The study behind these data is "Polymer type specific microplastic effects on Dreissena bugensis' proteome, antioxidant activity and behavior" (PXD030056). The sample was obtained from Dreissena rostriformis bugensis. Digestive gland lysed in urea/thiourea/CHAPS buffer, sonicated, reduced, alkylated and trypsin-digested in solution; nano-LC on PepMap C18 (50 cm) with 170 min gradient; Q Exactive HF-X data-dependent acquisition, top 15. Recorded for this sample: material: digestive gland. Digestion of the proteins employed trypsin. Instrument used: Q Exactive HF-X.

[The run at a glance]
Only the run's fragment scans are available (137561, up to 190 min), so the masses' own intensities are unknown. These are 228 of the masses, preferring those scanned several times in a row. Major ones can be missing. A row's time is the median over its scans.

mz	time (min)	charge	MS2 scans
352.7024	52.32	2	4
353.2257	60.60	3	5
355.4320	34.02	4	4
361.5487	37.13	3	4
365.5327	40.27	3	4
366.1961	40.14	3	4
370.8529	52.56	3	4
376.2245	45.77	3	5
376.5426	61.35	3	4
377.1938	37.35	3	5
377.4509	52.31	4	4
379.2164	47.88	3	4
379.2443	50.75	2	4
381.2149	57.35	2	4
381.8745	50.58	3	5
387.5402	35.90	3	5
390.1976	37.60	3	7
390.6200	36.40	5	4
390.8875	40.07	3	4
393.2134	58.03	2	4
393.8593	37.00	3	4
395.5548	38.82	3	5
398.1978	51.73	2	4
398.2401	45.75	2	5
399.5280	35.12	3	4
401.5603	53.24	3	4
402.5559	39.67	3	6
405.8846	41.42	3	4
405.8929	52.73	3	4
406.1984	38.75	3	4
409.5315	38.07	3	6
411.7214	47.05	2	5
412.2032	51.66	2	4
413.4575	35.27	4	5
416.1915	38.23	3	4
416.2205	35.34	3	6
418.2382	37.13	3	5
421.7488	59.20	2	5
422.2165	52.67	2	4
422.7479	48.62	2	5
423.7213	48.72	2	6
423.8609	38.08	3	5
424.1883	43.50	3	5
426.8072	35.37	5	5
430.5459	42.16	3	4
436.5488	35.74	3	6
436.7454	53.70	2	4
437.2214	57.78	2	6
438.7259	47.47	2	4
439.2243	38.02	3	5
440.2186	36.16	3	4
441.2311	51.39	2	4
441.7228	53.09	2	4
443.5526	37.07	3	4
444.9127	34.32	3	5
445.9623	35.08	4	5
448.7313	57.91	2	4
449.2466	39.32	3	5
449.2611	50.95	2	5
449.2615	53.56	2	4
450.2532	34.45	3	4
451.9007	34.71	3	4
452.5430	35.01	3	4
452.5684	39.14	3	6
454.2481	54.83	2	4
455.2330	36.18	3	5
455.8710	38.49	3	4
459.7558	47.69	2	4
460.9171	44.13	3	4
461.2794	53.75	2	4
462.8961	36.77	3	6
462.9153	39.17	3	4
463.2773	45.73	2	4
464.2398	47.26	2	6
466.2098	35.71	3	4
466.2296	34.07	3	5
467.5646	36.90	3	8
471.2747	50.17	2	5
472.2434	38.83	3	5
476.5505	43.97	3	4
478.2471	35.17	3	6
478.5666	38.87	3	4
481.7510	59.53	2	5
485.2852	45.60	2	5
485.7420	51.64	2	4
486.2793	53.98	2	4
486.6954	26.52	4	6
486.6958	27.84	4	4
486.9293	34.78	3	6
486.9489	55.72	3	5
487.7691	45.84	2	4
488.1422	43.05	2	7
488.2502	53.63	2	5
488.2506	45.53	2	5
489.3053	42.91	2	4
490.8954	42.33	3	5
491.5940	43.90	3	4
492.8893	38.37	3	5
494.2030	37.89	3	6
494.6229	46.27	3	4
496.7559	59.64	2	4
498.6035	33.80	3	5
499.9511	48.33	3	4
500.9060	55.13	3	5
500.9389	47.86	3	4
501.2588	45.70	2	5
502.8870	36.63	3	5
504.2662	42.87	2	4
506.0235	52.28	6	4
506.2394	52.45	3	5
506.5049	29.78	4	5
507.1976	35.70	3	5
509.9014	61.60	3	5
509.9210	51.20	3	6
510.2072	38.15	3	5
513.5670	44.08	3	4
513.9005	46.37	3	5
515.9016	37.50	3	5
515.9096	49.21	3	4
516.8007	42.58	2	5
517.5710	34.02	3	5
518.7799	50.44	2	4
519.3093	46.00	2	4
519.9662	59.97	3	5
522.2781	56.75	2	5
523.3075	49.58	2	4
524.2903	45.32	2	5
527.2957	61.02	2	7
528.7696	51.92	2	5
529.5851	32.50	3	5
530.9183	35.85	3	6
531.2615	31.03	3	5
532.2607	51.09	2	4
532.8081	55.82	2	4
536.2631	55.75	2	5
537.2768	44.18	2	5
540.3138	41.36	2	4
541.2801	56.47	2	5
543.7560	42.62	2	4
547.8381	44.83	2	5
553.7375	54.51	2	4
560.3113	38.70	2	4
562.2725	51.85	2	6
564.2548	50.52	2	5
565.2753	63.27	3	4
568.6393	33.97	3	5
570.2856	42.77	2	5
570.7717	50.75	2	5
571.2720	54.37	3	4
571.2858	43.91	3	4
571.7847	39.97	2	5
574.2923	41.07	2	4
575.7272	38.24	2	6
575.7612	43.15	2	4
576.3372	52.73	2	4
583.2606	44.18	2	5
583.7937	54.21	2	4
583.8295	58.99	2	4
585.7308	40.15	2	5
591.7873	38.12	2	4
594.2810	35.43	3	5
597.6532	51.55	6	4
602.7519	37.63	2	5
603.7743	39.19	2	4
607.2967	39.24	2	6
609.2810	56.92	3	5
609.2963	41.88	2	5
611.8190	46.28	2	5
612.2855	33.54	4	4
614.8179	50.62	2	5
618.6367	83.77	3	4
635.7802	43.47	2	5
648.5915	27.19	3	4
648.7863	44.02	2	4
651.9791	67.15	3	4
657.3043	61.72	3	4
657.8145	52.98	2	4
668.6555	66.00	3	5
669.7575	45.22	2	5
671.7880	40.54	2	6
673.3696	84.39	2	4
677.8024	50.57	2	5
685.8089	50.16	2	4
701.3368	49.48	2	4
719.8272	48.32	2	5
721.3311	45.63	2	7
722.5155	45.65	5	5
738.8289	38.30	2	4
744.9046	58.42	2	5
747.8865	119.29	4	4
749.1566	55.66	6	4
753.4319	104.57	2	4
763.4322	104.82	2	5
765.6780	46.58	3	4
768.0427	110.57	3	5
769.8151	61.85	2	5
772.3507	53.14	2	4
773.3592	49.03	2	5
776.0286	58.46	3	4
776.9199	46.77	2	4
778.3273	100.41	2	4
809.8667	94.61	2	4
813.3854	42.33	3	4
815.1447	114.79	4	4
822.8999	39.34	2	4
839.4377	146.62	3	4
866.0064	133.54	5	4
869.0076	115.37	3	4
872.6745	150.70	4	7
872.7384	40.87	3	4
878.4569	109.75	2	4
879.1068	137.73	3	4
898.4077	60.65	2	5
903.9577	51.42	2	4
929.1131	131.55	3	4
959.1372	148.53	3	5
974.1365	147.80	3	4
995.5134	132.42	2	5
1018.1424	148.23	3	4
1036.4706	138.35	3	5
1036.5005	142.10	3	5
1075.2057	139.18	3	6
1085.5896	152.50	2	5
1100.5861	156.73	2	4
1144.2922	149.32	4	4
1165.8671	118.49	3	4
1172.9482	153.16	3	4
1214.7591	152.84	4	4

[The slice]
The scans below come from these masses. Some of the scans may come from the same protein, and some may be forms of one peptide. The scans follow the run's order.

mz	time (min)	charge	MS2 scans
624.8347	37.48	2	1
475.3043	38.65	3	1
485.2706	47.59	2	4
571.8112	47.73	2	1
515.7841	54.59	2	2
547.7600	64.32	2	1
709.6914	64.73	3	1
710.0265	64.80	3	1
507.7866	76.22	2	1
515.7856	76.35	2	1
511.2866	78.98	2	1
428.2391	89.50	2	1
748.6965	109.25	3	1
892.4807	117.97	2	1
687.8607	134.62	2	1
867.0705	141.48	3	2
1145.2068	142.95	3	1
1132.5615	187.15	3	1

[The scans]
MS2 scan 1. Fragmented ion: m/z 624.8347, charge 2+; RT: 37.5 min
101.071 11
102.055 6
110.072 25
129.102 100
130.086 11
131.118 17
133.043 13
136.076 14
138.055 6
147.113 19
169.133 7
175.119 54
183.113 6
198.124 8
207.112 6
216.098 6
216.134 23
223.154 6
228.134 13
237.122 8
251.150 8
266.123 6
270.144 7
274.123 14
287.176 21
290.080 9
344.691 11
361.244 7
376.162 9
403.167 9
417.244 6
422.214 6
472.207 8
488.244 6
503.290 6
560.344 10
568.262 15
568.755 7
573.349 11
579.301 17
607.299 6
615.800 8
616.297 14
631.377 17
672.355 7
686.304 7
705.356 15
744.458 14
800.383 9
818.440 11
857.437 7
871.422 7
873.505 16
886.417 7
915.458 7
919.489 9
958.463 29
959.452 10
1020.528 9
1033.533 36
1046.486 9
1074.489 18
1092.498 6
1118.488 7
Peptide matches:
#1 SKC[+57.0215]ELAAQTIK 0.99
Peak labels:
101.071 11 imm. Q
102.055 6 imm. E
110.072 25 unknown
129.102 100 y1-H2O
130.086 11 y1-NH3
131.118 17 unknown
133.043 13 imm. C(cam)
136.076 14 unknown
138.055 6 unknown
147.113 19 y1
169.133 7 unknown
175.119 54 unknown
183.113 6 unknown
198.124 8 b2-H2O
207.112 6 unknown
216.098 6 unknown
216.134 23 b2
223.154 6 unknown
228.134 13 unknown
237.122 8 unknown
251.150 8 unknown
266.123 6 unknown
270.144 7 unknown
274.123 14 unknown
287.176 21 unknown
290.080 9 unknown
344.691 11 unknown
361.244 7 y3
376.162 9 b3
403.167 9 int(C[+57.0215]EL)
417.244 6 unknown
422.214 6 unknown
472.207 8 unknown
488.244 6 unknown
503.290 6 unknown
560.344 10 y5
568.262 15 unknown
568.755 7 unknown
573.349 11 unknown
579.301 17 unknown
607.299 6 unknown
615.800 8 unknown
616.297 14 unknown
631.377 17 y6
672.355 7 unknown
686.304 7 unknown
705.356 15 unknown
744.458 14 y7
800.383 9 unknown
818.440 11 unknown
857.437 7 unknown
871.422 7 unknown
873.505 16 y8
886.417 7 unknown
915.458 7 unknown
919.489 9 unknown
958.463 29 unknown
959.452 10 unknown
1020.528 9 unknown
1033.533 36 y9
1046.486 9 unknown
1074.489 18 unknown
1092.498 6 unknown
1118.488 7 unknown

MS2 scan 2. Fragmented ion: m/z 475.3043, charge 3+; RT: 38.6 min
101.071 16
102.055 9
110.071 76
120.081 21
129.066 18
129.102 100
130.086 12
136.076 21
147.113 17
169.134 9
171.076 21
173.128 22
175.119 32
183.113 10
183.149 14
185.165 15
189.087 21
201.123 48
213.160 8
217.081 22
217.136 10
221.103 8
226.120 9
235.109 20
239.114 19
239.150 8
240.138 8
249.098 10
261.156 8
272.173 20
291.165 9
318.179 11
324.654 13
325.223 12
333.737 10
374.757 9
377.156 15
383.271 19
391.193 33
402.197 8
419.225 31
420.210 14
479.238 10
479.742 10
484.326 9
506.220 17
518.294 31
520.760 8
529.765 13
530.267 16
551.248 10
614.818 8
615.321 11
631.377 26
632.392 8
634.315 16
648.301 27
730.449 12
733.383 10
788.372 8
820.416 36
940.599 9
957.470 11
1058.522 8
Peptide matches:
#1 KVQKPIVIVTGNK 0.98
Peak labels:
101.071 16 imm. Q
102.055 9 unknown
110.071 76 unknown
120.081 21 unknown
129.066 18 unknown
129.102 100 y1-H2O
130.086 12 y1-NH3
136.076 21 unknown
147.113 17 y1
169.134 9 unknown
171.076 21 unknown
173.128 22 unknown
175.119 32 unknown
183.113 10 unknown
183.149 14 unknown
185.165 15 unknown
189.087 21 unknown
201.123 48 unknown
213.160 8 unknown
217.081 22 unknown
217.136 10 unknown
221.103 8 unknown
226.120 9 unknown
235.109 20 unknown
239.114 19 unknown
239.150 8 unknown
240.138 8 unknown
249.098 10 unknown
261.156 8 y2
272.173 20 unknown
291.165 9 unknown
318.179 11 y3
324.654 13 unknown
325.223 12 unknown
333.737 10 unknown
374.757 9 unknown
377.156 15 unknown
383.271 19 unknown
391.193 33 unknown
402.197 8 y4-NH3
419.225 31 y4
420.210 14 unknown
479.238 10 unknown
479.742 10 unknown
484.326 9 b4
506.220 17 unknown
518.294 31 y5
520.760 8 unknown
529.765 13 unknown
530.267 16 unknown
551.248 10 unknown
614.818 8 unknown
615.321 11 unknown
631.377 26 y6
632.392 8 unknown
634.315 16 unknown
648.301 27 unknown
730.449 12 y7
733.383 10 unknown
788.372 8 unknown
820.416 36 unknown
940.599 9 unknown
957.470 11 unknown
1058.522 8 unknown

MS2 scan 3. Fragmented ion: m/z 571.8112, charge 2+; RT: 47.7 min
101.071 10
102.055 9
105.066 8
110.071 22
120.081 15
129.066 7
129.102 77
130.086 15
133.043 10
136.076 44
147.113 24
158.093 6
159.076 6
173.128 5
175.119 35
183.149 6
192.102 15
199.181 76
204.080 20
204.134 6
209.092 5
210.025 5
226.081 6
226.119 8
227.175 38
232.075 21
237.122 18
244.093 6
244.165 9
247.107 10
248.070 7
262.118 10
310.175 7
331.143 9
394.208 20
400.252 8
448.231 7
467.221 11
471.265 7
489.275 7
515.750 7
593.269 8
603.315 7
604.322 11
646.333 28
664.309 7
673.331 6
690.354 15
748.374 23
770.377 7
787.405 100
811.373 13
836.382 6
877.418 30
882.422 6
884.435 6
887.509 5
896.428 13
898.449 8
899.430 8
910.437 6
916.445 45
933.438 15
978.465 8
Peptide matches:
#1 LIEPSNNTVR 0.99
Peak labels:
101.071 10 unknown
102.055 9 imm. E
105.066 8 unknown
110.071 22 unknown
120.081 15 unknown
129.066 7 unknown
129.102 77 unknown
130.086 15 unknown
133.043 10 unknown
136.076 44 unknown
147.113 24 unknown
158.093 6 y1-NH3
159.076 6 unknown
173.128 5 unknown
175.119 35 y1
183.149 6 unknown
192.102 15 unknown
199.181 76 a2
204.080 20 unknown
204.134 6 unknown
209.092 5 unknown
210.025 5 unknown
226.081 6 unknown
226.119 8 unknown
227.175 38 b2
232.075 21 unknown
237.122 18 unknown
244.093 6 unknown
244.165 9 unknown
247.107 10 unknown
248.070 7 unknown
262.118 10 unknown
310.175 7 unknown
331.143 9 unknown
394.208 20 y7^2+
400.252 8 unknown
448.231 7 unknown
467.221 11 unknown
471.265 7 y4-H2O
489.275 7 y4
515.750 7 unknown
593.269 8 unknown
603.315 7 y5
604.322 11 unknown
646.333 28 unknown
664.309 7 unknown
673.331 6 y6-NH3
690.354 15 y6
748.374 23 unknown
770.377 7 y7-NH3
787.405 100 y7
811.373 13 unknown
836.382 6 unknown
877.418 30 unknown
882.422 6 unknown
884.435 6 unknown
887.509 5 unknown
896.428 13 unknown
898.449 8 y8-H2O
899.430 8 y8-NH3
910.437 6 unknown
916.445 45 y8
933.438 15 unknown
978.465 8 unknown
Likely co-fragmented peptide: YTEGSGVIC[+57.0215]R (2+), giving y3 448.231, y5 604.322, y7 748.374, y8 877.418, y9 978.465

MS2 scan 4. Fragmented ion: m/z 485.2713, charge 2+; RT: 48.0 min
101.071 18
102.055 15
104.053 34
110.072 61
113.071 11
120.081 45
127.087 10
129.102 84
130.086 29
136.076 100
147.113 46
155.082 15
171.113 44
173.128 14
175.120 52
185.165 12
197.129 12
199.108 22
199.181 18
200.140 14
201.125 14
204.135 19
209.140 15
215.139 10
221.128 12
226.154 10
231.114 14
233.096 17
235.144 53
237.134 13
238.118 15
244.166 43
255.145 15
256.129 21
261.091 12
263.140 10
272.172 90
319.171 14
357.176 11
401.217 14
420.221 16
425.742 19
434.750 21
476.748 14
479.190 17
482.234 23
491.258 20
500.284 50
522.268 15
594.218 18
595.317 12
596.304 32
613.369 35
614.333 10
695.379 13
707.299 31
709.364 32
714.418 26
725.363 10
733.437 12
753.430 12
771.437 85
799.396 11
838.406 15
Peptide matches:
#1 TPGTIVEPR 0.99
Peak labels:
101.071 18 unknown
102.055 15 imm. E
104.053 34 unknown
110.072 61 unknown
113.071 11 unknown
120.081 45 unknown
127.087 10 unknown
129.102 84 unknown
130.086 29 unknown
136.076 100 unknown
147.113 46 unknown
155.082 15 unknown
171.113 44 a2
173.128 14 unknown
175.120 52 y1
185.165 12 unknown
197.129 12 unknown
199.108 22 b2
199.181 18 unknown
200.140 14 unknown
201.125 14 unknown
204.135 19 unknown
209.140 15 unknown
215.139 10 unknown
221.128 12 unknown
226.154 10 unknown
231.114 14 unknown
233.096 17 unknown
235.144 53 unknown
237.134 13 unknown
238.118 15 b3-H2O
244.166 43 unknown
255.145 15 y2-NH3
256.129 21 b3
261.091 12 unknown
263.140 10 unknown
272.172 90 y2
319.171 14 unknown
357.176 11 b4
401.217 14 y3
420.221 16 unknown
425.742 19 y8-H2O^2+
434.750 21 y8^2+
476.748 14 unknown
479.190 17 unknown
482.234 23 unknown
491.258 20 unknown
500.284 50 y4
522.268 15 unknown
594.218 18 unknown
595.317 12 unknown
596.304 32 unknown
613.369 35 y5
614.333 10 unknown
695.379 13 unknown
707.299 31 unknown
709.364 32 unknown
714.418 26 y6
725.363 10 unknown
733.437 12 unknown
753.430 12 y7-H2O
771.437 85 y7
799.396 11 unknown
838.406 15 unknown

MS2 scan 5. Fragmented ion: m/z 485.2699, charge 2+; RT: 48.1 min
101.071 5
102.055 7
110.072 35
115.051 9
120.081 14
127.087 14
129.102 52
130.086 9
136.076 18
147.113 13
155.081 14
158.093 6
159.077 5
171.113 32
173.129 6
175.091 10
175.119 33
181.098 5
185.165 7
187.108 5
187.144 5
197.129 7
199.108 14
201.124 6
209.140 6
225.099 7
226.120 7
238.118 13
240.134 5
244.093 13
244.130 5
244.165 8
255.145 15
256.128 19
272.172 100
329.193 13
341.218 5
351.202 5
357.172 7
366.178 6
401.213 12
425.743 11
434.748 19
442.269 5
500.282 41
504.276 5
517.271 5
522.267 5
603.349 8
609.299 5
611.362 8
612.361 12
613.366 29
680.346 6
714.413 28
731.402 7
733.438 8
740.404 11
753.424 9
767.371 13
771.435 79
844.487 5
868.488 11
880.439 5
The same precursor as scan 4 and at about the same time. The peaks in common include that scan's y1, y2, y3, y4, y5, y6, y7 and y8^2+.
Peptide matches:
#1 TPGTIVEPR 0.99
Peak labels:
101.071 5 unknown
102.055 7 imm. E
110.072 35 unknown
115.051 9 unknown
120.081 14 unknown
127.087 14 int(PG-CO)
129.102 52 unknown
130.086 9 unknown
136.076 18 unknown
147.113 13 unknown
155.081 14 int(PG)
158.093 6 y1-NH3
159.077 5 int(GT)
171.113 32 a2
173.129 6 unknown
175.091 10 unknown
175.119 33 y1
181.098 5 b2-H2O
185.165 7 unknown
187.108 5 unknown
187.144 5 unknown
197.129 7 unknown
199.108 14 b2
201.124 6 unknown
209.140 6 unknown
225.099 7 unknown
226.120 7 unknown
238.118 13 b3-H2O
240.134 5 unknown
244.093 13 unknown
244.130 5 unknown
244.165 8 unknown
255.145 15 y2-NH3
256.128 19 b3
272.172 100 y2
329.193 13 unknown
341.218 5 unknown
351.202 5 unknown
357.172 7 b4
366.178 6 unknown
401.213 12 y3
425.743 11 y8-H2O^2+
434.748 19 y8^2+
442.269 5 unknown
500.282 41 y4
504.276 5 unknown
517.271 5 unknown
522.267 5 unknown
603.349 8 unknown
609.299 5 unknown
611.362 8 unknown
612.361 12 unknown
613.366 29 y5
680.346 6 unknown
714.413 28 y6
731.402 7 unknown
733.438 8 unknown
740.404 11 unknown
753.424 9 y7-H2O
767.371 13 unknown
771.435 79 y7
844.487 5 unknown
868.488 11 y8
880.439 5 unknown

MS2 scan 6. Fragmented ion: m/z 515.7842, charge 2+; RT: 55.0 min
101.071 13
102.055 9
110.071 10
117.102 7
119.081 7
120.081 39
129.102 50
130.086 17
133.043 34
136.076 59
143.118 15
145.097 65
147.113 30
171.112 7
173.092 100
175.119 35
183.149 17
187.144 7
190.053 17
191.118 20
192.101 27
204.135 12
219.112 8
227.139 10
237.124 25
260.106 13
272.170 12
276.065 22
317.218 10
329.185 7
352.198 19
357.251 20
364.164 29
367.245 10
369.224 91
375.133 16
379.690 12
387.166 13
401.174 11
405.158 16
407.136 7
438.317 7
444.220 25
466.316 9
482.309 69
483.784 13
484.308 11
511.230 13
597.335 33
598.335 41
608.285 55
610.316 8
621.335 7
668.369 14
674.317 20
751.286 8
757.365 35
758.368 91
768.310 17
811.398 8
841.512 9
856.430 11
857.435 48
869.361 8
Peptide matches:
#1 [+42.0106]-M[+15.9949]DKLQPIK 0.90
Peak labels:
101.071 13 imm. Q
102.055 9 unknown
110.071 10 unknown
117.102 7 unknown
119.081 7 unknown
120.081 39 unknown
129.102 50 y1-H2O
130.086 17 y1-NH3
133.043 34 unknown
136.076 59 unknown
143.118 15 unknown
145.097 65 unknown
147.113 30 y1
171.112 7 unknown
173.092 100 unknown
175.119 35 unknown
183.149 17 unknown
187.144 7 unknown
190.053 17 b1
191.118 20 unknown
192.101 27 unknown
204.135 12 unknown
219.112 8 unknown
227.139 10 unknown
237.124 25 unknown
260.106 13 unknown
272.170 12 unknown
276.065 22 unknown
317.218 10 unknown
329.185 7 unknown
352.198 19 unknown
357.251 20 y3
364.164 29 unknown
367.245 10 unknown
369.224 91 unknown
375.133 16 unknown
379.690 12 unknown
387.166 13 unknown
401.174 11 unknown
405.158 16 unknown
407.136 7 unknown
438.317 7 unknown
444.220 25 unknown
466.316 9 unknown
482.309 69 unknown
483.784 13 precursor-CH4SO^2+
484.308 11 unknown
511.230 13 unknown
597.335 33 unknown
598.335 41 unknown
608.285 55 unknown
610.316 8 b5-CH4SO
621.335 7 unknown
668.369 14 unknown
674.317 20 b5
751.286 8 unknown
757.365 35 unknown
758.368 91 unknown
768.310 17 unknown
811.398 8 unknown
841.512 9 y7
856.430 11 unknown
857.435 48 unknown
869.361 8 unknown
Likely co-fragmented peptide: TAVC[+57.0215]DIPPR (2+), giving b2 173.092, y1 175.119, y2 272.170, y3 369.224, y4 482.309, y5 597.335, y6 757.365, y7 856.430

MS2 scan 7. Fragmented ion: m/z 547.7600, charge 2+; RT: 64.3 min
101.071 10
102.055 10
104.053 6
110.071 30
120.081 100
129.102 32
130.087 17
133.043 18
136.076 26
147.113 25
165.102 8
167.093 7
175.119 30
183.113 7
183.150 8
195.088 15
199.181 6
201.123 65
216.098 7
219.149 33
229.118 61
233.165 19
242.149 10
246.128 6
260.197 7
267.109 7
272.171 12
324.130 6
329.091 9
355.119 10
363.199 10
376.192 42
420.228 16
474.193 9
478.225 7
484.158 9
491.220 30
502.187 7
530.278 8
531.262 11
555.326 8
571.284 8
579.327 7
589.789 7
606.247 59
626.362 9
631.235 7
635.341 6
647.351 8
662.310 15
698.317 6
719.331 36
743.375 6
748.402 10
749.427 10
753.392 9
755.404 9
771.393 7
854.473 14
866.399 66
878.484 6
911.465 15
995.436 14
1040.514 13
Peptide matches:
#1 VEFIDDSNR 0.99
Peak labels:
101.071 10 unknown
102.055 10 imm. E
104.053 6 unknown
110.071 30 unknown
120.081 100 imm. F
129.102 32 unknown
130.087 17 unknown
133.043 18 unknown
136.076 26 unknown
147.113 25 unknown
165.102 8 unknown
167.093 7 unknown
175.119 30 y1
183.113 7 unknown
183.150 8 unknown
195.088 15 unknown
199.181 6 unknown
201.123 65 a2
216.098 7 unknown
219.149 33 unknown
229.118 61 b2
233.165 19 unknown
242.149 10 unknown
246.128 6 unknown
260.197 7 unknown
267.109 7 unknown
272.171 12 unknown
324.130 6 unknown
329.091 9 unknown
355.119 10 unknown
363.199 10 unknown
376.192 42 unknown
420.228 16 unknown
474.193 9 y4-NH3
478.225 7 unknown
484.158 9 unknown
491.220 30 y4
502.187 7 unknown
530.278 8 unknown
531.262 11 unknown
555.326 8 unknown
571.284 8 unknown
579.327 7 unknown
589.789 7 unknown
606.247 59 y5
626.362 9 unknown
631.235 7 unknown
635.341 6 unknown
647.351 8 unknown
662.310 15 unknown
698.317 6 unknown
719.331 36 b6
743.375 6 unknown
748.402 10 unknown
749.427 10 unknown
753.392 9 unknown
755.404 9 unknown
771.393 7 unknown
854.473 14 unknown
866.399 66 y7
878.484 6 unknown
911.465 15 unknown
995.436 14 y8
1040.514 13 unknown

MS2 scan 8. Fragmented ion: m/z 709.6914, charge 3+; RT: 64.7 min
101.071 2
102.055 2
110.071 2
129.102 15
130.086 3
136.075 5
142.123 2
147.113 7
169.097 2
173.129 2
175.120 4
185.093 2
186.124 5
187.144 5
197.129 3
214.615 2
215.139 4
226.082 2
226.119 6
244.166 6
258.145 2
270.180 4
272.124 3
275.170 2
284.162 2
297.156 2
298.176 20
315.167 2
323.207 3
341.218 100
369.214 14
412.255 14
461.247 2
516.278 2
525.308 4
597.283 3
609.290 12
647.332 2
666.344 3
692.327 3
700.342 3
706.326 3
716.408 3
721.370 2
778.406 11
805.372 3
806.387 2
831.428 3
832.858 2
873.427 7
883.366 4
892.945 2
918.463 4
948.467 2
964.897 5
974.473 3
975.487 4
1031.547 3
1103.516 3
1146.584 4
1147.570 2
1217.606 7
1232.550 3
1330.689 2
Peptide matches:
#1 LTENNPQIADLSDTNRPTK 0.99
Peak labels:
101.071 2 imm. Q
102.055 2 imm. E
110.071 2 unknown
129.102 15 y1-H2O
130.086 3 y1-NH3
136.075 5 unknown
142.123 2 unknown
147.113 7 y1
169.097 2 unknown
173.129 2 unknown
175.120 4 unknown
185.093 2 unknown
186.124 5 unknown
187.144 5 a2
197.129 3 b2-H2O
214.615 2 unknown
215.139 4 b2
226.082 2 unknown
226.119 6 unknown
244.166 6 unknown
258.145 2 unknown
270.180 4 unknown
272.124 3 unknown
275.170 2 unknown
284.162 2 unknown
297.156 2 unknown
298.176 20 unknown
315.167 2 unknown
323.207 3 unknown
341.218 100 unknown
369.214 14 unknown
412.255 14 unknown
461.247 2 unknown
516.278 2 y9^2+
525.308 4 unknown
597.283 3 unknown
609.290 12 unknown
647.332 2 unknown
666.344 3 unknown
692.327 3 unknown
700.342 3 unknown
706.326 3 unknown
716.408 3 y6
721.370 2 y13-NH3^2+
778.406 11 y14^2+
805.372 3 unknown
806.387 2 unknown
831.428 3 y7
832.858 2 unknown
873.427 7 unknown
883.366 4 unknown
892.945 2 unknown
918.463 4 y8
948.467 2 y17-NH3^2+
964.897 5 unknown
974.473 3 unknown
975.487 4 unknown
1031.547 3 y9
1103.516 3 unknown
1146.584 4 y10
1147.570 2 unknown
1217.606 7 y11
1232.550 3 unknown
1330.689 2 y12

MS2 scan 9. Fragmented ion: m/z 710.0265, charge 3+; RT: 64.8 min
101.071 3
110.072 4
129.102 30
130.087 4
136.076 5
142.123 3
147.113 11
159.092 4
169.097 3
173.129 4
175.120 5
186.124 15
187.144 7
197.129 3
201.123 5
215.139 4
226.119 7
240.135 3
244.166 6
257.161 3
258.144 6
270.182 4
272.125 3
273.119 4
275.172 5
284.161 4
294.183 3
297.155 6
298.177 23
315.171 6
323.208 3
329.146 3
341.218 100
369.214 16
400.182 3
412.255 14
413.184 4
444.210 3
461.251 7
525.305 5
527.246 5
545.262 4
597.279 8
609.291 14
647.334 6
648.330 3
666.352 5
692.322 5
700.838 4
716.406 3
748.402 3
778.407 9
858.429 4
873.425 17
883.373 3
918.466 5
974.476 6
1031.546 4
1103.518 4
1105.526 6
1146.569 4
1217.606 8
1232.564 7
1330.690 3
Peptide matches:
#1 LTENNPQIADLSDTNRPTK picked at isotope +1 0.80
#2 LTEN[+0.9840]NPQIADLSDTNRPTK 0.05
Peak labels, assuming the first:
101.071 3 imm. Q
110.072 4 unknown
129.102 30 y1-H2O
130.087 4 y1-NH3
136.076 5 unknown
142.123 3 unknown
147.113 11 y1
159.092 4 unknown
169.097 3 unknown
173.129 4 unknown
175.120 5 unknown
186.124 15 unknown
187.144 7 a2
197.129 3 b2-H2O
201.123 5 unknown
215.139 4 b2
226.119 7 unknown
240.135 3 unknown
244.166 6 unknown
257.161 3 unknown
258.144 6 unknown
270.182 4 unknown
272.125 3 unknown
273.119 4 unknown
275.172 5 unknown
284.161 4 unknown
294.183 3 unknown
297.155 6 unknown
298.177 23 unknown
315.171 6 unknown
323.208 3 unknown
329.146 3 unknown
341.218 100 unknown
369.214 16 unknown
400.182 3 unknown
412.255 14 unknown
413.184 4 unknown
444.210 3 unknown
461.251 7 unknown
525.305 5 unknown
527.246 5 unknown
545.262 4 unknown
597.279 8 unknown
609.291 14 unknown
647.334 6 unknown
648.330 3 unknown
666.352 5 unknown
692.322 5 unknown
700.838 4 unknown
716.406 3 y6
748.402 3 unknown
778.407 9 y14^2+
858.429 4 unknown
873.425 17 unknown
883.373 3 unknown
918.466 5 y8
974.476 6 unknown
1031.546 4 y9
1103.518 4 unknown
1105.526 6 unknown
1146.569 4 y10
1217.606 8 y11
1232.564 7 unknown
1330.690 3 y12

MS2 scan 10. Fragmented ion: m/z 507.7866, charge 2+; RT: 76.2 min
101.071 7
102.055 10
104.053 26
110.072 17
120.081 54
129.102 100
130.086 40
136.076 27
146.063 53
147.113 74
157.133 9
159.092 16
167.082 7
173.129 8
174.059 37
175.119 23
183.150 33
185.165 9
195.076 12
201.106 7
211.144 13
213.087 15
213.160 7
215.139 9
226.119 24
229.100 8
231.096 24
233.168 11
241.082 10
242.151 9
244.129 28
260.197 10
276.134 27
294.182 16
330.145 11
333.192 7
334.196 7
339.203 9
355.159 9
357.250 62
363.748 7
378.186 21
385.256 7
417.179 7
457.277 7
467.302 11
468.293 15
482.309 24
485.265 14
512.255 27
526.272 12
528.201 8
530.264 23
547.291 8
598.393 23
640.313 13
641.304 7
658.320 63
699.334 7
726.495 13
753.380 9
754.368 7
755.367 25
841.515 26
Against scan 6, this peptide measures about 16.00 Da lighter. The peaks in common include scan 6's y1, y3 and y7. Shifted by that mass: scan 6's b1 to 174.059, b5 to 658.320.
Peptide matches:
#1 [+42.0106]-MDKLQPIK 0.99
Peak labels:
101.071 7 imm. Q
102.055 10 unknown
104.053 26 imm. M
110.072 17 unknown
120.081 54 unknown
129.102 100 y1-H2O
130.086 40 y1-NH3
136.076 27 unknown
146.063 53 a1
147.113 74 y1
157.133 9 unknown
159.092 16 unknown
167.082 7 unknown
173.129 8 unknown
174.059 37 b1
175.119 23 unknown
183.150 33 int(PI-CO)
185.165 9 unknown
195.076 12 unknown
201.106 7 unknown
211.144 13 int(PI)
213.087 15 unknown
213.160 7 unknown
215.139 9 unknown
226.119 24 int(QP)
229.100 8 unknown
231.096 24 unknown
233.168 11 unknown
241.082 10 unknown
242.151 9 int(LQ)
244.129 28 int(DK)
260.197 10 y2
276.134 27 unknown
294.182 16 unknown
330.145 11 unknown
333.192 7 unknown
334.196 7 unknown
339.203 9 int(LQP)
355.159 9 unknown
357.250 62 y3
363.748 7 y6^2+
378.186 21 b6^2+
385.256 7 unknown
417.179 7 b3
457.277 7 unknown
467.302 11 unknown
468.293 15 unknown
482.309 24 unknown
485.265 14 unknown
512.255 27 b4-H2O
526.272 12 unknown
528.201 8 unknown
530.264 23 b4
547.291 8 unknown
598.393 23 y5
640.313 13 b5-H2O
641.304 7 b5-NH3
658.320 63 b5
699.334 7 unknown
726.495 13 y6
753.380 9 unknown
754.368 7 unknown
755.367 25 b6
841.515 26 y7

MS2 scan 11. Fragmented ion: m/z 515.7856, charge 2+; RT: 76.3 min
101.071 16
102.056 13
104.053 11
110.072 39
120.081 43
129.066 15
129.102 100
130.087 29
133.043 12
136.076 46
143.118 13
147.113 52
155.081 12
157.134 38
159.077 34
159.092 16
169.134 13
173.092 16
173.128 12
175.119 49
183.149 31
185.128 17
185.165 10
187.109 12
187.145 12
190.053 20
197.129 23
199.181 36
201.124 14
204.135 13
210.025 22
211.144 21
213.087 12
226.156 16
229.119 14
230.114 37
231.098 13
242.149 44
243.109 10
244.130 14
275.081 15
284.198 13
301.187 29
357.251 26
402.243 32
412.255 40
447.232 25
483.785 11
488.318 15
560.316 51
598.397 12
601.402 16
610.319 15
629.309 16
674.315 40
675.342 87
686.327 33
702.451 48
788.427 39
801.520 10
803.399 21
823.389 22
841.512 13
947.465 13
The same precursor as scan 6, but 21 min later. Recurring here: scan 6's b1, b5, y1, y3 and y7.
Peptide matches:
#1 [+42.0106]-M[+15.9949]DKLQPIK 0.95
Peak labels:
101.071 16 imm. Q
102.056 13 unknown
104.053 11 imm. M
110.072 39 unknown
120.081 43 unknown
129.066 15 unknown
129.102 100 y1-H2O
130.087 29 y1-NH3
133.043 12 unknown
136.076 46 unknown
143.118 13 unknown
147.113 52 y1
155.081 12 unknown
157.134 38 unknown
159.077 34 unknown
159.092 16 unknown
169.134 13 unknown
173.092 16 unknown
173.128 12 unknown
175.119 49 unknown
183.149 31 unknown
185.128 17 unknown
185.165 10 unknown
187.109 12 unknown
187.145 12 unknown
190.053 20 b1
197.129 23 unknown
199.181 36 unknown
201.124 14 unknown
204.135 13 unknown
210.025 22 unknown
211.144 21 unknown
213.087 12 unknown
226.156 16 unknown
229.119 14 unknown
230.114 37 unknown
231.098 13 unknown
242.149 44 unknown
243.109 10 unknown
244.130 14 unknown
275.081 15 unknown
284.198 13 unknown
301.187 29 unknown
357.251 26 y3
402.243 32 unknown
412.255 40 y7-H2O^2+
447.232 25 unknown
483.785 11 precursor-CH4SO^2+
488.318 15 unknown
560.316 51 unknown
598.397 12 y5
601.402 16 unknown
610.319 15 b5-CH4SO
629.309 16 unknown
674.315 40 b5
675.342 87 unknown
686.327 33 unknown
702.451 48 unknown
788.427 39 unknown
801.520 10 unknown
803.399 21 unknown
823.389 22 unknown
841.512 13 y7
947.465 13 unknown

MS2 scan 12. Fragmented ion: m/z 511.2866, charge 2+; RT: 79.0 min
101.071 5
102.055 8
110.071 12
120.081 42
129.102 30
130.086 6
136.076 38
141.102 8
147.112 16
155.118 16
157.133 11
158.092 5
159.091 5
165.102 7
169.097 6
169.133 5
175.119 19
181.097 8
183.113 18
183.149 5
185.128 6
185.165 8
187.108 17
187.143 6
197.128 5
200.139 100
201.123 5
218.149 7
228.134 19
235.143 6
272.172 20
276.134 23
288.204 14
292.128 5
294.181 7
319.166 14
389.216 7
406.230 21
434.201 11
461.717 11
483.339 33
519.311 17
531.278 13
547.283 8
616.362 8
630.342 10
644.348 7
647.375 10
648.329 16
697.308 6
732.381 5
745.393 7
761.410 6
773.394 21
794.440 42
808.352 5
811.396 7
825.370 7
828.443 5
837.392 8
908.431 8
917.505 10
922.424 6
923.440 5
Peptide matches:
#1 NIFQISTAK 0.99
Peak labels:
101.071 5 imm. Q
102.055 8 unknown
110.071 12 unknown
120.081 42 imm. F
129.102 30 y1-H2O
130.086 6 y1-NH3
136.076 38 unknown
141.102 8 unknown
147.112 16 y1
155.118 16 unknown
157.133 11 unknown
158.092 5 unknown
159.091 5 unknown
165.102 7 unknown
169.097 6 unknown
169.133 5 unknown
175.119 19 unknown
181.097 8 unknown
183.113 18 unknown
183.149 5 unknown
185.128 6 unknown
185.165 8 unknown
187.108 17 unknown
187.143 6 unknown
197.128 5 unknown
200.139 100 a2
201.123 5 y2-NH3
218.149 7 y2
228.134 19 b2
235.143 6 unknown
272.172 20 unknown
276.134 23 unknown
288.204 14 unknown
292.128 5 unknown
294.181 7 unknown
319.166 14 unknown
389.216 7 int(IFQ)
406.230 21 y4
434.201 11 unknown
461.717 11 unknown
483.339 33 unknown
519.311 17 y5
531.278 13 unknown
547.283 8 unknown
616.362 8 unknown
630.342 10 y6-NH3
644.348 7 unknown
647.375 10 y6
648.329 16 unknown
697.308 6 unknown
732.381 5 unknown
745.393 7 unknown
761.410 6 unknown
773.394 21 unknown
794.440 42 y7
808.352 5 unknown
811.396 7 unknown
825.370 7 unknown
828.443 5 unknown
837.392 8 unknown
908.431 8 unknown
917.505 10 unknown
922.424 6 unknown
923.440 5 unknown

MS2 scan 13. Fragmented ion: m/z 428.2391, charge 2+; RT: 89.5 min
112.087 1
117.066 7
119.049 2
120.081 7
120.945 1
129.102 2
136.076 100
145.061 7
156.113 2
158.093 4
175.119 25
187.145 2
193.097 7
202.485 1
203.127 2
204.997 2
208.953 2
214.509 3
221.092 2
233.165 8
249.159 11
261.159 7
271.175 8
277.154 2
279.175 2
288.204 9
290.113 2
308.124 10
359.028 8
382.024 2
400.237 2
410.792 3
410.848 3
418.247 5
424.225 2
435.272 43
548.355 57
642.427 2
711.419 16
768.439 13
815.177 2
Peptide matches:
#1 SGYLFLR 0.98
Peak labels:
112.087 1 imm. R-NH3
117.066 7 a2
119.049 2 unknown
120.081 7 imm. F
120.945 1 unknown
129.102 2 unknown
136.076 100 imm. Y
145.061 7 b2
156.113 2 unknown
158.093 4 y1-NH3
175.119 25 y1
187.145 2 unknown
193.097 7 int(GY-CO)
202.485 1 unknown
203.127 2 unknown
204.997 2 unknown
208.953 2 unknown
214.509 3 unknown
221.092 2 int(GY)
233.165 8 int(LF-CO)
249.159 11 int(YL-CO)
261.159 7 int(LF)
271.175 8 y2-NH3
277.154 2 int(YL)
279.175 2 unknown
288.204 9 y2
290.113 2 b3-H2O
308.124 10 b3
359.028 8 unknown
382.024 2 unknown
400.237 2 unknown
410.792 3 unknown
410.848 3 unknown
418.247 5 y3-NH3
424.225 2 int(YLF)
435.272 43 y3
548.355 57 y4
642.427 2 unknown
711.419 16 y5
768.439 13 y6
815.177 2 unknown

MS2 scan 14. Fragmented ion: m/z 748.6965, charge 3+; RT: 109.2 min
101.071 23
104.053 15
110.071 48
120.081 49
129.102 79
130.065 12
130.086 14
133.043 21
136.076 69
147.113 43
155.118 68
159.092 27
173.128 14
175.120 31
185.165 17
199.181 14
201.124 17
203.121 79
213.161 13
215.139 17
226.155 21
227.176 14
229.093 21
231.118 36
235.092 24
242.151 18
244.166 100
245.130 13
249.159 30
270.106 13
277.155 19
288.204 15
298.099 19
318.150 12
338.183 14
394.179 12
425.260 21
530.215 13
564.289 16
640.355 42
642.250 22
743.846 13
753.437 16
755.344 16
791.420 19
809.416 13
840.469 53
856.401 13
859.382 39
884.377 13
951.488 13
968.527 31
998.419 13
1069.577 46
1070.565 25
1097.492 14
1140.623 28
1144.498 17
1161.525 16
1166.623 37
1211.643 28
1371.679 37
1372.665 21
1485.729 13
Peptide matches:
#1 VMSAQNELC[+57.0215]AATQSLSQHLR 0.99
Peak labels:
101.071 23 imm. Q
104.053 15 imm. M
110.071 48 imm. H
120.081 49 unknown
129.102 79 unknown
130.065 12 unknown
130.086 14 unknown
133.043 21 imm. C(cam)
136.076 69 unknown
147.113 43 unknown
155.118 68 unknown
159.092 27 unknown
173.128 14 unknown
175.120 31 y1
185.165 17 unknown
199.181 14 unknown
201.124 17 unknown
203.121 79 a2
213.161 13 unknown
215.139 17 unknown
226.155 21 unknown
227.176 14 unknown
229.093 21 unknown
231.118 36 b2
235.092 24 unknown
242.151 18 unknown
244.166 100 unknown
245.130 13 unknown
249.159 30 unknown
270.106 13 unknown
277.155 19 unknown
288.204 15 y2
298.099 19 unknown
318.150 12 b3
338.183 14 unknown
394.179 12 unknown
425.260 21 y3
530.215 13 unknown
564.289 16 unknown
640.355 42 y5
642.250 22 unknown
743.846 13 unknown
753.437 16 y6
755.344 16 unknown
791.420 19 unknown
809.416 13 unknown
840.469 53 y7
856.401 13 b8-NH3
859.382 39 unknown
884.377 13 unknown
951.488 13 unknown
968.527 31 y8
998.419 13 unknown
1069.577 46 y9
1070.565 25 unknown
1097.492 14 unknown
1140.623 28 y10
1144.498 17 unknown
1161.525 16 unknown
1166.623 37 unknown
1211.643 28 y11
1371.679 37 y12
1372.665 21 unknown
1485.729 13 unknown

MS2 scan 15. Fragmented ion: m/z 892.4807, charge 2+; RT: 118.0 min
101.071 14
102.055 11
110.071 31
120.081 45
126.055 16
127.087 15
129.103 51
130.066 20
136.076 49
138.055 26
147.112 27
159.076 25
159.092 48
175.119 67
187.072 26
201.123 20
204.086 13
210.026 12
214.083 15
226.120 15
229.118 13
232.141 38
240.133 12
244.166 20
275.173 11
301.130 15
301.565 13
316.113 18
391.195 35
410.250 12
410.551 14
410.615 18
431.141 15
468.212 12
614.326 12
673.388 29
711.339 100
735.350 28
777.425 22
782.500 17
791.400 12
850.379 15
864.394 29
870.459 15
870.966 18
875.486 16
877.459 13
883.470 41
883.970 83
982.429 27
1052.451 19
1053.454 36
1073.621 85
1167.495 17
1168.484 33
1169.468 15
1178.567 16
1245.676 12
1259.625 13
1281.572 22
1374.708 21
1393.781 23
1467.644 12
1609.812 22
Peptide matches:
#1 GPVREGDILTLLESER 0.90
Peak labels:
101.071 14 unknown
102.055 11 imm. E
110.071 31 unknown
120.081 45 unknown
126.055 16 unknown
127.087 15 a2
129.103 51 unknown
130.066 20 unknown
136.076 49 unknown
138.055 26 unknown
147.112 27 unknown
159.076 25 unknown
159.092 48 unknown
175.119 67 y1
187.072 26 unknown
201.123 20 unknown
204.086 13 unknown
210.026 12 unknown
214.083 15 unknown
226.120 15 unknown
229.118 13 unknown
232.141 38 unknown
240.133 12 unknown
244.166 20 unknown
275.173 11 unknown
301.130 15 unknown
301.565 13 unknown
316.113 18 unknown
391.195 35 y3
410.250 12 b4
410.551 14 unknown
410.615 18 unknown
431.141 15 unknown
468.212 12 unknown
614.326 12 y11-H2O^2+
673.388 29 unknown
711.339 100 b7
735.350 28 unknown
777.425 22 unknown
782.500 17 unknown
791.400 12 unknown
850.379 15 unknown
864.394 29 unknown
870.459 15 unknown
870.966 18 unknown
875.486 16 unknown
877.459 13 unknown
883.470 41 precursor-H2O^2+
883.970 83 precursor-NH3^2+
982.429 27 unknown
1052.451 19 unknown
1053.454 36 unknown
1073.621 85 y9
1167.495 17 unknown
1168.484 33 unknown
1169.468 15 unknown
1178.567 16 unknown
1245.676 12 y11
1259.625 13 unknown
1281.572 22 unknown
1374.708 21 y12
1393.781 23 b13
1467.644 12 unknown
1609.812 22 b15
Likely co-fragmented peptide: DAEDALDAMDGTVMDGR (2+), giving b2 187.072, y2 232.141, b3 316.113, b4 431.141, y7 735.350, y8 850.379, y10 1052.451

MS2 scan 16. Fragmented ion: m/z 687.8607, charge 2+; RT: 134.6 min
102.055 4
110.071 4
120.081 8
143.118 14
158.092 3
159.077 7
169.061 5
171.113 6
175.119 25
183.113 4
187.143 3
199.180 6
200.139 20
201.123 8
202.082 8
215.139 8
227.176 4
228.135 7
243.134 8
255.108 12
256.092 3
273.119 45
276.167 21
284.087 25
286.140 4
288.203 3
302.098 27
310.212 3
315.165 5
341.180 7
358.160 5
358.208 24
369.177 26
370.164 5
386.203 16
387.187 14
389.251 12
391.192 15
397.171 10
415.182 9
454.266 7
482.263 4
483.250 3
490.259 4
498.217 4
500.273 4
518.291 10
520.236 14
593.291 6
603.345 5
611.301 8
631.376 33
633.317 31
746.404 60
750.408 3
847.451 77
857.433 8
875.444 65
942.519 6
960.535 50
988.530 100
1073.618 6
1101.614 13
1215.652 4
Compared with scan 15, this peptide measures about 409.24 Da lighter. The peaks in common include that scan's y1, y3 and y9. Moved by the same mass: that scan's b7 to 302.098 (b3 here).
Peptide matches:
#1 EGDILTLLESER 0.99
Peak labels:
102.055 4 a1
110.071 4 unknown
120.081 8 unknown
143.118 14 unknown
158.092 3 y1-NH3
159.077 7 a2
169.061 5 b2-H2O
171.113 6 unknown
175.119 25 y1
183.113 4 unknown
187.143 3 unknown
199.180 6 unknown
200.139 20 unknown
201.123 8 unknown
202.082 8 unknown
215.139 8 unknown
227.176 4 unknown
228.135 7 unknown
243.134 8 unknown
255.108 12 unknown
256.092 3 unknown
273.119 45 unknown
276.167 21 unknown
284.087 25 b3-H2O
286.140 4 int(GDI)
288.203 3 unknown
302.098 27 b3
310.212 3 unknown
315.165 5 unknown
341.180 7 unknown
358.160 5 unknown
358.208 24 unknown
369.177 26 unknown
370.164 5 unknown
386.203 16 unknown
387.187 14 a4
389.251 12 unknown
391.192 15 y3
397.171 10 b4-H2O
415.182 9 b4
454.266 7 unknown
482.263 4 unknown
483.250 3 unknown
490.259 4 unknown
498.217 4 unknown
500.273 4 unknown
518.291 10 unknown
520.236 14 y4
593.291 6 unknown
603.345 5 unknown
611.301 8 b6-H2O
631.376 33 unknown
633.317 31 y5
746.404 60 y6
750.408 3 unknown
847.451 77 y7
857.433 8 unknown
875.444 65 unknown
942.519 6 y8-H2O
960.535 50 y8
988.530 100 unknown
1073.618 6 y9
1101.614 13 unknown
1215.652 4 unknown

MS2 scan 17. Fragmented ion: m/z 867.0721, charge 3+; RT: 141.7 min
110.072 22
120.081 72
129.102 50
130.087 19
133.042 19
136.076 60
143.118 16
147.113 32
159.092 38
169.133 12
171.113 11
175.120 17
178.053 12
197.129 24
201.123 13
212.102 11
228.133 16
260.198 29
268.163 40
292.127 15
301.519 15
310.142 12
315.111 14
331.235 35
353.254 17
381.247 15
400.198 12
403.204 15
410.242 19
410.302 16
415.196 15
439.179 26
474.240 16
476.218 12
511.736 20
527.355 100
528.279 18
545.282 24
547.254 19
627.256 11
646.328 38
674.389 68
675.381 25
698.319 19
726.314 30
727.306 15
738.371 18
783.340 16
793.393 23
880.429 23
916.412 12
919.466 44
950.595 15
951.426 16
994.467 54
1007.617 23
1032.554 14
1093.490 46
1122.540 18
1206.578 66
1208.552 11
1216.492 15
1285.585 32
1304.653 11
Peptide matches:
#1 GPC[+57.0215]LTEDTSLC[+57.0215]FNALGGMPGPYIK picked at isotope +1 0.85
Peak labels:
110.072 22 unknown
120.081 72 imm. F
129.102 50 y1-H2O
130.087 19 y1-NH3
133.042 19 imm. C(cam)
136.076 60 imm. Y
143.118 16 unknown
147.113 32 y1
159.092 38 unknown
169.133 12 unknown
171.113 11 unknown
175.120 17 unknown
178.053 12 unknown
197.129 24 unknown
201.123 13 unknown
212.102 11 unknown
228.133 16 int(LGG)
260.198 29 y2
268.163 40 unknown
292.127 15 unknown
301.519 15 unknown
310.142 12 unknown
315.111 14 b3
331.235 35 unknown
353.254 17 unknown
381.247 15 unknown
400.198 12 unknown
403.204 15 unknown
410.242 19 unknown
410.302 16 unknown
415.196 15 int(PGPY)
439.179 26 unknown
474.240 16 unknown
476.218 12 unknown
511.736 20 unknown
527.355 100 unknown
528.279 18 int(PGPYI)
545.282 24 unknown
547.254 19 unknown
627.256 11 unknown
646.328 38 unknown
674.389 68 y6
675.381 25 unknown
698.319 19 unknown
726.314 30 unknown
727.306 15 unknown
738.371 18 unknown
783.340 16 unknown
793.393 23 unknown
880.429 23 unknown
916.412 12 unknown
919.466 44 y9
950.595 15 unknown
951.426 16 unknown
994.467 54 unknown
1007.617 23 unknown
1032.554 14 y10
1093.490 46 unknown
1122.540 18 unknown
1206.578 66 unknown
1208.552 11 unknown
1216.492 15 b11-H2O
1285.585 32 unknown
1304.653 11 unknown

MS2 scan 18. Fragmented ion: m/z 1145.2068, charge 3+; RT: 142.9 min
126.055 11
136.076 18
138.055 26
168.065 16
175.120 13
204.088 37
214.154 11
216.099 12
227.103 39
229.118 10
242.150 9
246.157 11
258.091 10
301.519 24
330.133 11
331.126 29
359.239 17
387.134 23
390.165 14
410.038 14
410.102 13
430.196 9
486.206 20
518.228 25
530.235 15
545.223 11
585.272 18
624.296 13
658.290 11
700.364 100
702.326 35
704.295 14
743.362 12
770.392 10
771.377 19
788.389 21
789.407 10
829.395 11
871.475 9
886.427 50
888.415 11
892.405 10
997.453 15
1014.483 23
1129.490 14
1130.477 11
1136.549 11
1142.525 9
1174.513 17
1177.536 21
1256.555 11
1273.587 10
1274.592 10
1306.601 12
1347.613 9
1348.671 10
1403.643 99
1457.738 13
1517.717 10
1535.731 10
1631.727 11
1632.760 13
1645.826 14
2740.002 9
Peptide matches:
#1 QILGDDFPC[+57.0215]EVVSQDVDLPEYQGEPEDIAR 0.90
Peak labels:
126.055 11 unknown
136.076 18 imm. Y
138.055 26 unknown
168.065 16 unknown
175.120 13 y1
204.088 37 unknown
214.154 11 a2
216.099 12 int(SQ)
227.103 39 int(PE)
229.118 10 int(EV)
242.150 9 b2
246.157 11 y2
258.091 10 int(PC[+57.0215])
301.519 24 unknown
330.133 11 unknown
331.126 29 int(SQD)
359.239 17 y3
387.134 23 int(PC[+57.0215]E)
390.165 14 int(PEY)
410.038 14 unknown
410.102 13 unknown
430.196 9 int(VSQD)
486.206 20 unknown
518.228 25 int(PEYQ)
530.235 15 unknown
545.223 11 unknown
585.272 18 int(PC[+57.0215]EVV)
624.296 13 b6-H2O
658.290 11 unknown
700.364 100 y6
702.326 35 y12^2+
704.295 14 unknown
743.362 12 unknown
770.392 10 unknown
771.377 19 b7-H2O
788.389 21 unknown
789.407 10 unknown
829.395 11 y7
871.475 9 unknown
886.427 50 b8
888.415 11 unknown
892.405 10 unknown
997.453 15 y9-NH3
1014.483 23 y9
1129.490 14 unknown
1130.477 11 unknown
1136.549 11 unknown
1142.525 9 unknown
1174.513 17 unknown
1177.536 21 y10
1256.555 11 b11-H2O
1273.587 10 unknown
1274.592 10 b11
1306.601 12 y11
1347.613 9 unknown
1348.671 10 unknown
1403.643 99 y12
1457.738 13 unknown
1517.717 10 unknown
1535.731 10 unknown
1631.727 11 y14
1632.760 13 unknown
1645.826 14 unknown
2740.002 9 unknown

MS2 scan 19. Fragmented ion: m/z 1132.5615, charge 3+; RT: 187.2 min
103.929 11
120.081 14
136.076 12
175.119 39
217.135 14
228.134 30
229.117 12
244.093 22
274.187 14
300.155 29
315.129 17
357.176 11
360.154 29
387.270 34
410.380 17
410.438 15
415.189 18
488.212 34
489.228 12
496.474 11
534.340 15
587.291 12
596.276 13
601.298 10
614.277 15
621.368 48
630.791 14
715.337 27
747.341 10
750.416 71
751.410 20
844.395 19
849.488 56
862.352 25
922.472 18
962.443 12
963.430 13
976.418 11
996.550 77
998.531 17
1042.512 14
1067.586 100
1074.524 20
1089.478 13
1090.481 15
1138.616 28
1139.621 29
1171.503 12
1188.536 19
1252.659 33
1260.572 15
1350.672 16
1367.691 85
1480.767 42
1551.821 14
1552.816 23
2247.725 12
Peptide matches:
#1 INPFDQSATDVIDALDQAIDNAAFVESFLVR picked at isotope +1 0.90
#2 INPFDQSATDVIDALDQ[+0.9840]AIDNAAFVESFLVR 0.10
Peak labels, assuming the first:
103.929 11 unknown
120.081 14 imm. F
136.076 12 unknown
175.119 39 y1
217.135 14 unknown
228.134 30 b2
229.117 12 int(ID)
244.093 22 int(DQ)
274.187 14 y2
300.155 29 int(IDA)
315.129 17 int(DQA)
357.176 11 int(LDQ)
360.154 29 int(PFD)
387.270 34 y3
410.380 17 unknown
410.438 15 unknown
415.189 18 unknown
488.212 34 int(PFDQ)
489.228 12 unknown
496.474 11 unknown
534.340 15 y4
587.291 12 b5
596.276 13 unknown
601.298 10 unknown
614.277 15 unknown
621.368 48 y5
630.791 14 unknown
715.337 27 b6
747.341 10 unknown
750.416 71 y6
751.410 20 unknown
844.395 19 unknown
849.488 56 y7
862.352 25 unknown
922.472 18 unknown
962.443 12 unknown
963.430 13 unknown
976.418 11 unknown
996.550 77 y8
998.531 17 unknown
1042.512 14 unknown
1067.586 100 y9
1074.524 20 unknown
1089.478 13 b10
1090.481 15 b10 13C
1138.616 28 y10
1139.621 29 y10 13C
1171.503 12 unknown
1188.536 19 b11
1252.659 33 y11
1260.572 15 unknown
1350.672 16 y12-NH3
1367.691 85 y12
1480.767 42 y13
1551.821 14 y14
1552.816 23 y14 13C
2247.725 12 unknown

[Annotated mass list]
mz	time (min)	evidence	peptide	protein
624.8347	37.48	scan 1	SKC[+57.0215]ELAAQTIK	Inosine triphosphate pyrophosphatase (A0A9D4L4F8)
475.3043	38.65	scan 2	KVQKPIVIVTGNK	Inosine triphosphate pyrophosphatase (A0A9D4L4F8)
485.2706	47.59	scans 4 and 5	TPGTIVEPR	Inosine triphosphate pyrophosphatase (A0A9D4L4F8)
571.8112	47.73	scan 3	LIEPSNNTVR	DCC-interacting protein 13-alpha (A0A9D4JP55)
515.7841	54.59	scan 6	[+42.0106]-M[+15.9949]DKLQPIK	Small ribosomal subunit protein eS28 (A0A9D3Y9P8)
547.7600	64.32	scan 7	VEFIDDSNR	Small ribosomal subunit protein eS28 (A0A9D3Y9P8)
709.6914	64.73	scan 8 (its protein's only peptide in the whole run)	LTENNPQIADLSDTNRPTK	Mitochondria-eating protein (A0A9D4QTD7) (rests on one peptide)
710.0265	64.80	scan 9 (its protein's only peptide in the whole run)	LTENNPQIADLSDTNRPTK picked at isotope +1 (uncertain)	Mitochondria-eating protein (A0A9D4QTD7) (rests on one peptide)
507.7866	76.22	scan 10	[+42.0106]-MDKLQPIK	Small ribosomal subunit protein eS28 (A0A9D3Y9P8)
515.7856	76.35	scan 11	[+42.0106]-M[+15.9949]DKLQPIK	Small ribosomal subunit protein eS28 (A0A9D3Y9P8)
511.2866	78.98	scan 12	NIFQISTAK	DCC-interacting protein 13-alpha (A0A9D4JP55)
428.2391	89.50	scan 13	SGYLFLR	DCC-interacting protein 13-alpha (A0A9D4JP55)
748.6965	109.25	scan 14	VMSAQNELC[+57.0215]AATQSLSQHLR	DCC-interacting protein 13-alpha (A0A9D4JP55)
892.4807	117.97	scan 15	GPVREGDILTLLESER	Small ribosomal subunit protein eS28 (A0A9D3Y9P8)
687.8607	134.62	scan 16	EGDILTLLESER	Small ribosomal subunit protein eS28 (A0A9D3Y9P8)
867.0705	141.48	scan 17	GPC[+57.0215]LTEDTSLC[+57.0215]FNALGGMPGPYIK picked at isotope +1	Inosine triphosphate pyrophosphatase (A0A9D4L4F8)
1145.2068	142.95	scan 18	QILGDDFPC[+57.0215]EVVSQDVDLPEYQGEPEDIAR	Inosine triphosphate pyrophosphatase (A0A9D4L4F8)
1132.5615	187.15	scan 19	INPFDQSATDVIDALDQAIDNAAFVESFLVR picked at isotope +1	DCC-interacting protein 13-alpha (A0A9D4JP55)

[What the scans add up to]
- Scans 1, 2, 4, 5, 17 and 18: 5 peptides of Inosine triphosphate pyrophosphatase (DPMN_092848, A0A9D4L4F8, Dreissena polymorpha). These scans cover residues 27-39, 47-111 and 158-166 of its 221 residues.
- Scans 3, 12, 13, 14 and 19: 5 peptides of DCC-interacting protein 13-alpha (DPMN_121040, A0A9D4JP55, Dreissena polymorpha). These scans cover residues 43-62, 278-284, 338-346, 470-500 and 549-558 of its 643 residues.
- Scans 6, 7, 10, 11, 15 and 16: 4 peptides of Small ribosomal subunit protein eS28 (DPMN_082089, A0A9D3Y9P8, Dreissena polymorpha). These scans cover residues 1-8, 30-38 and 46-61 of its 67 residues.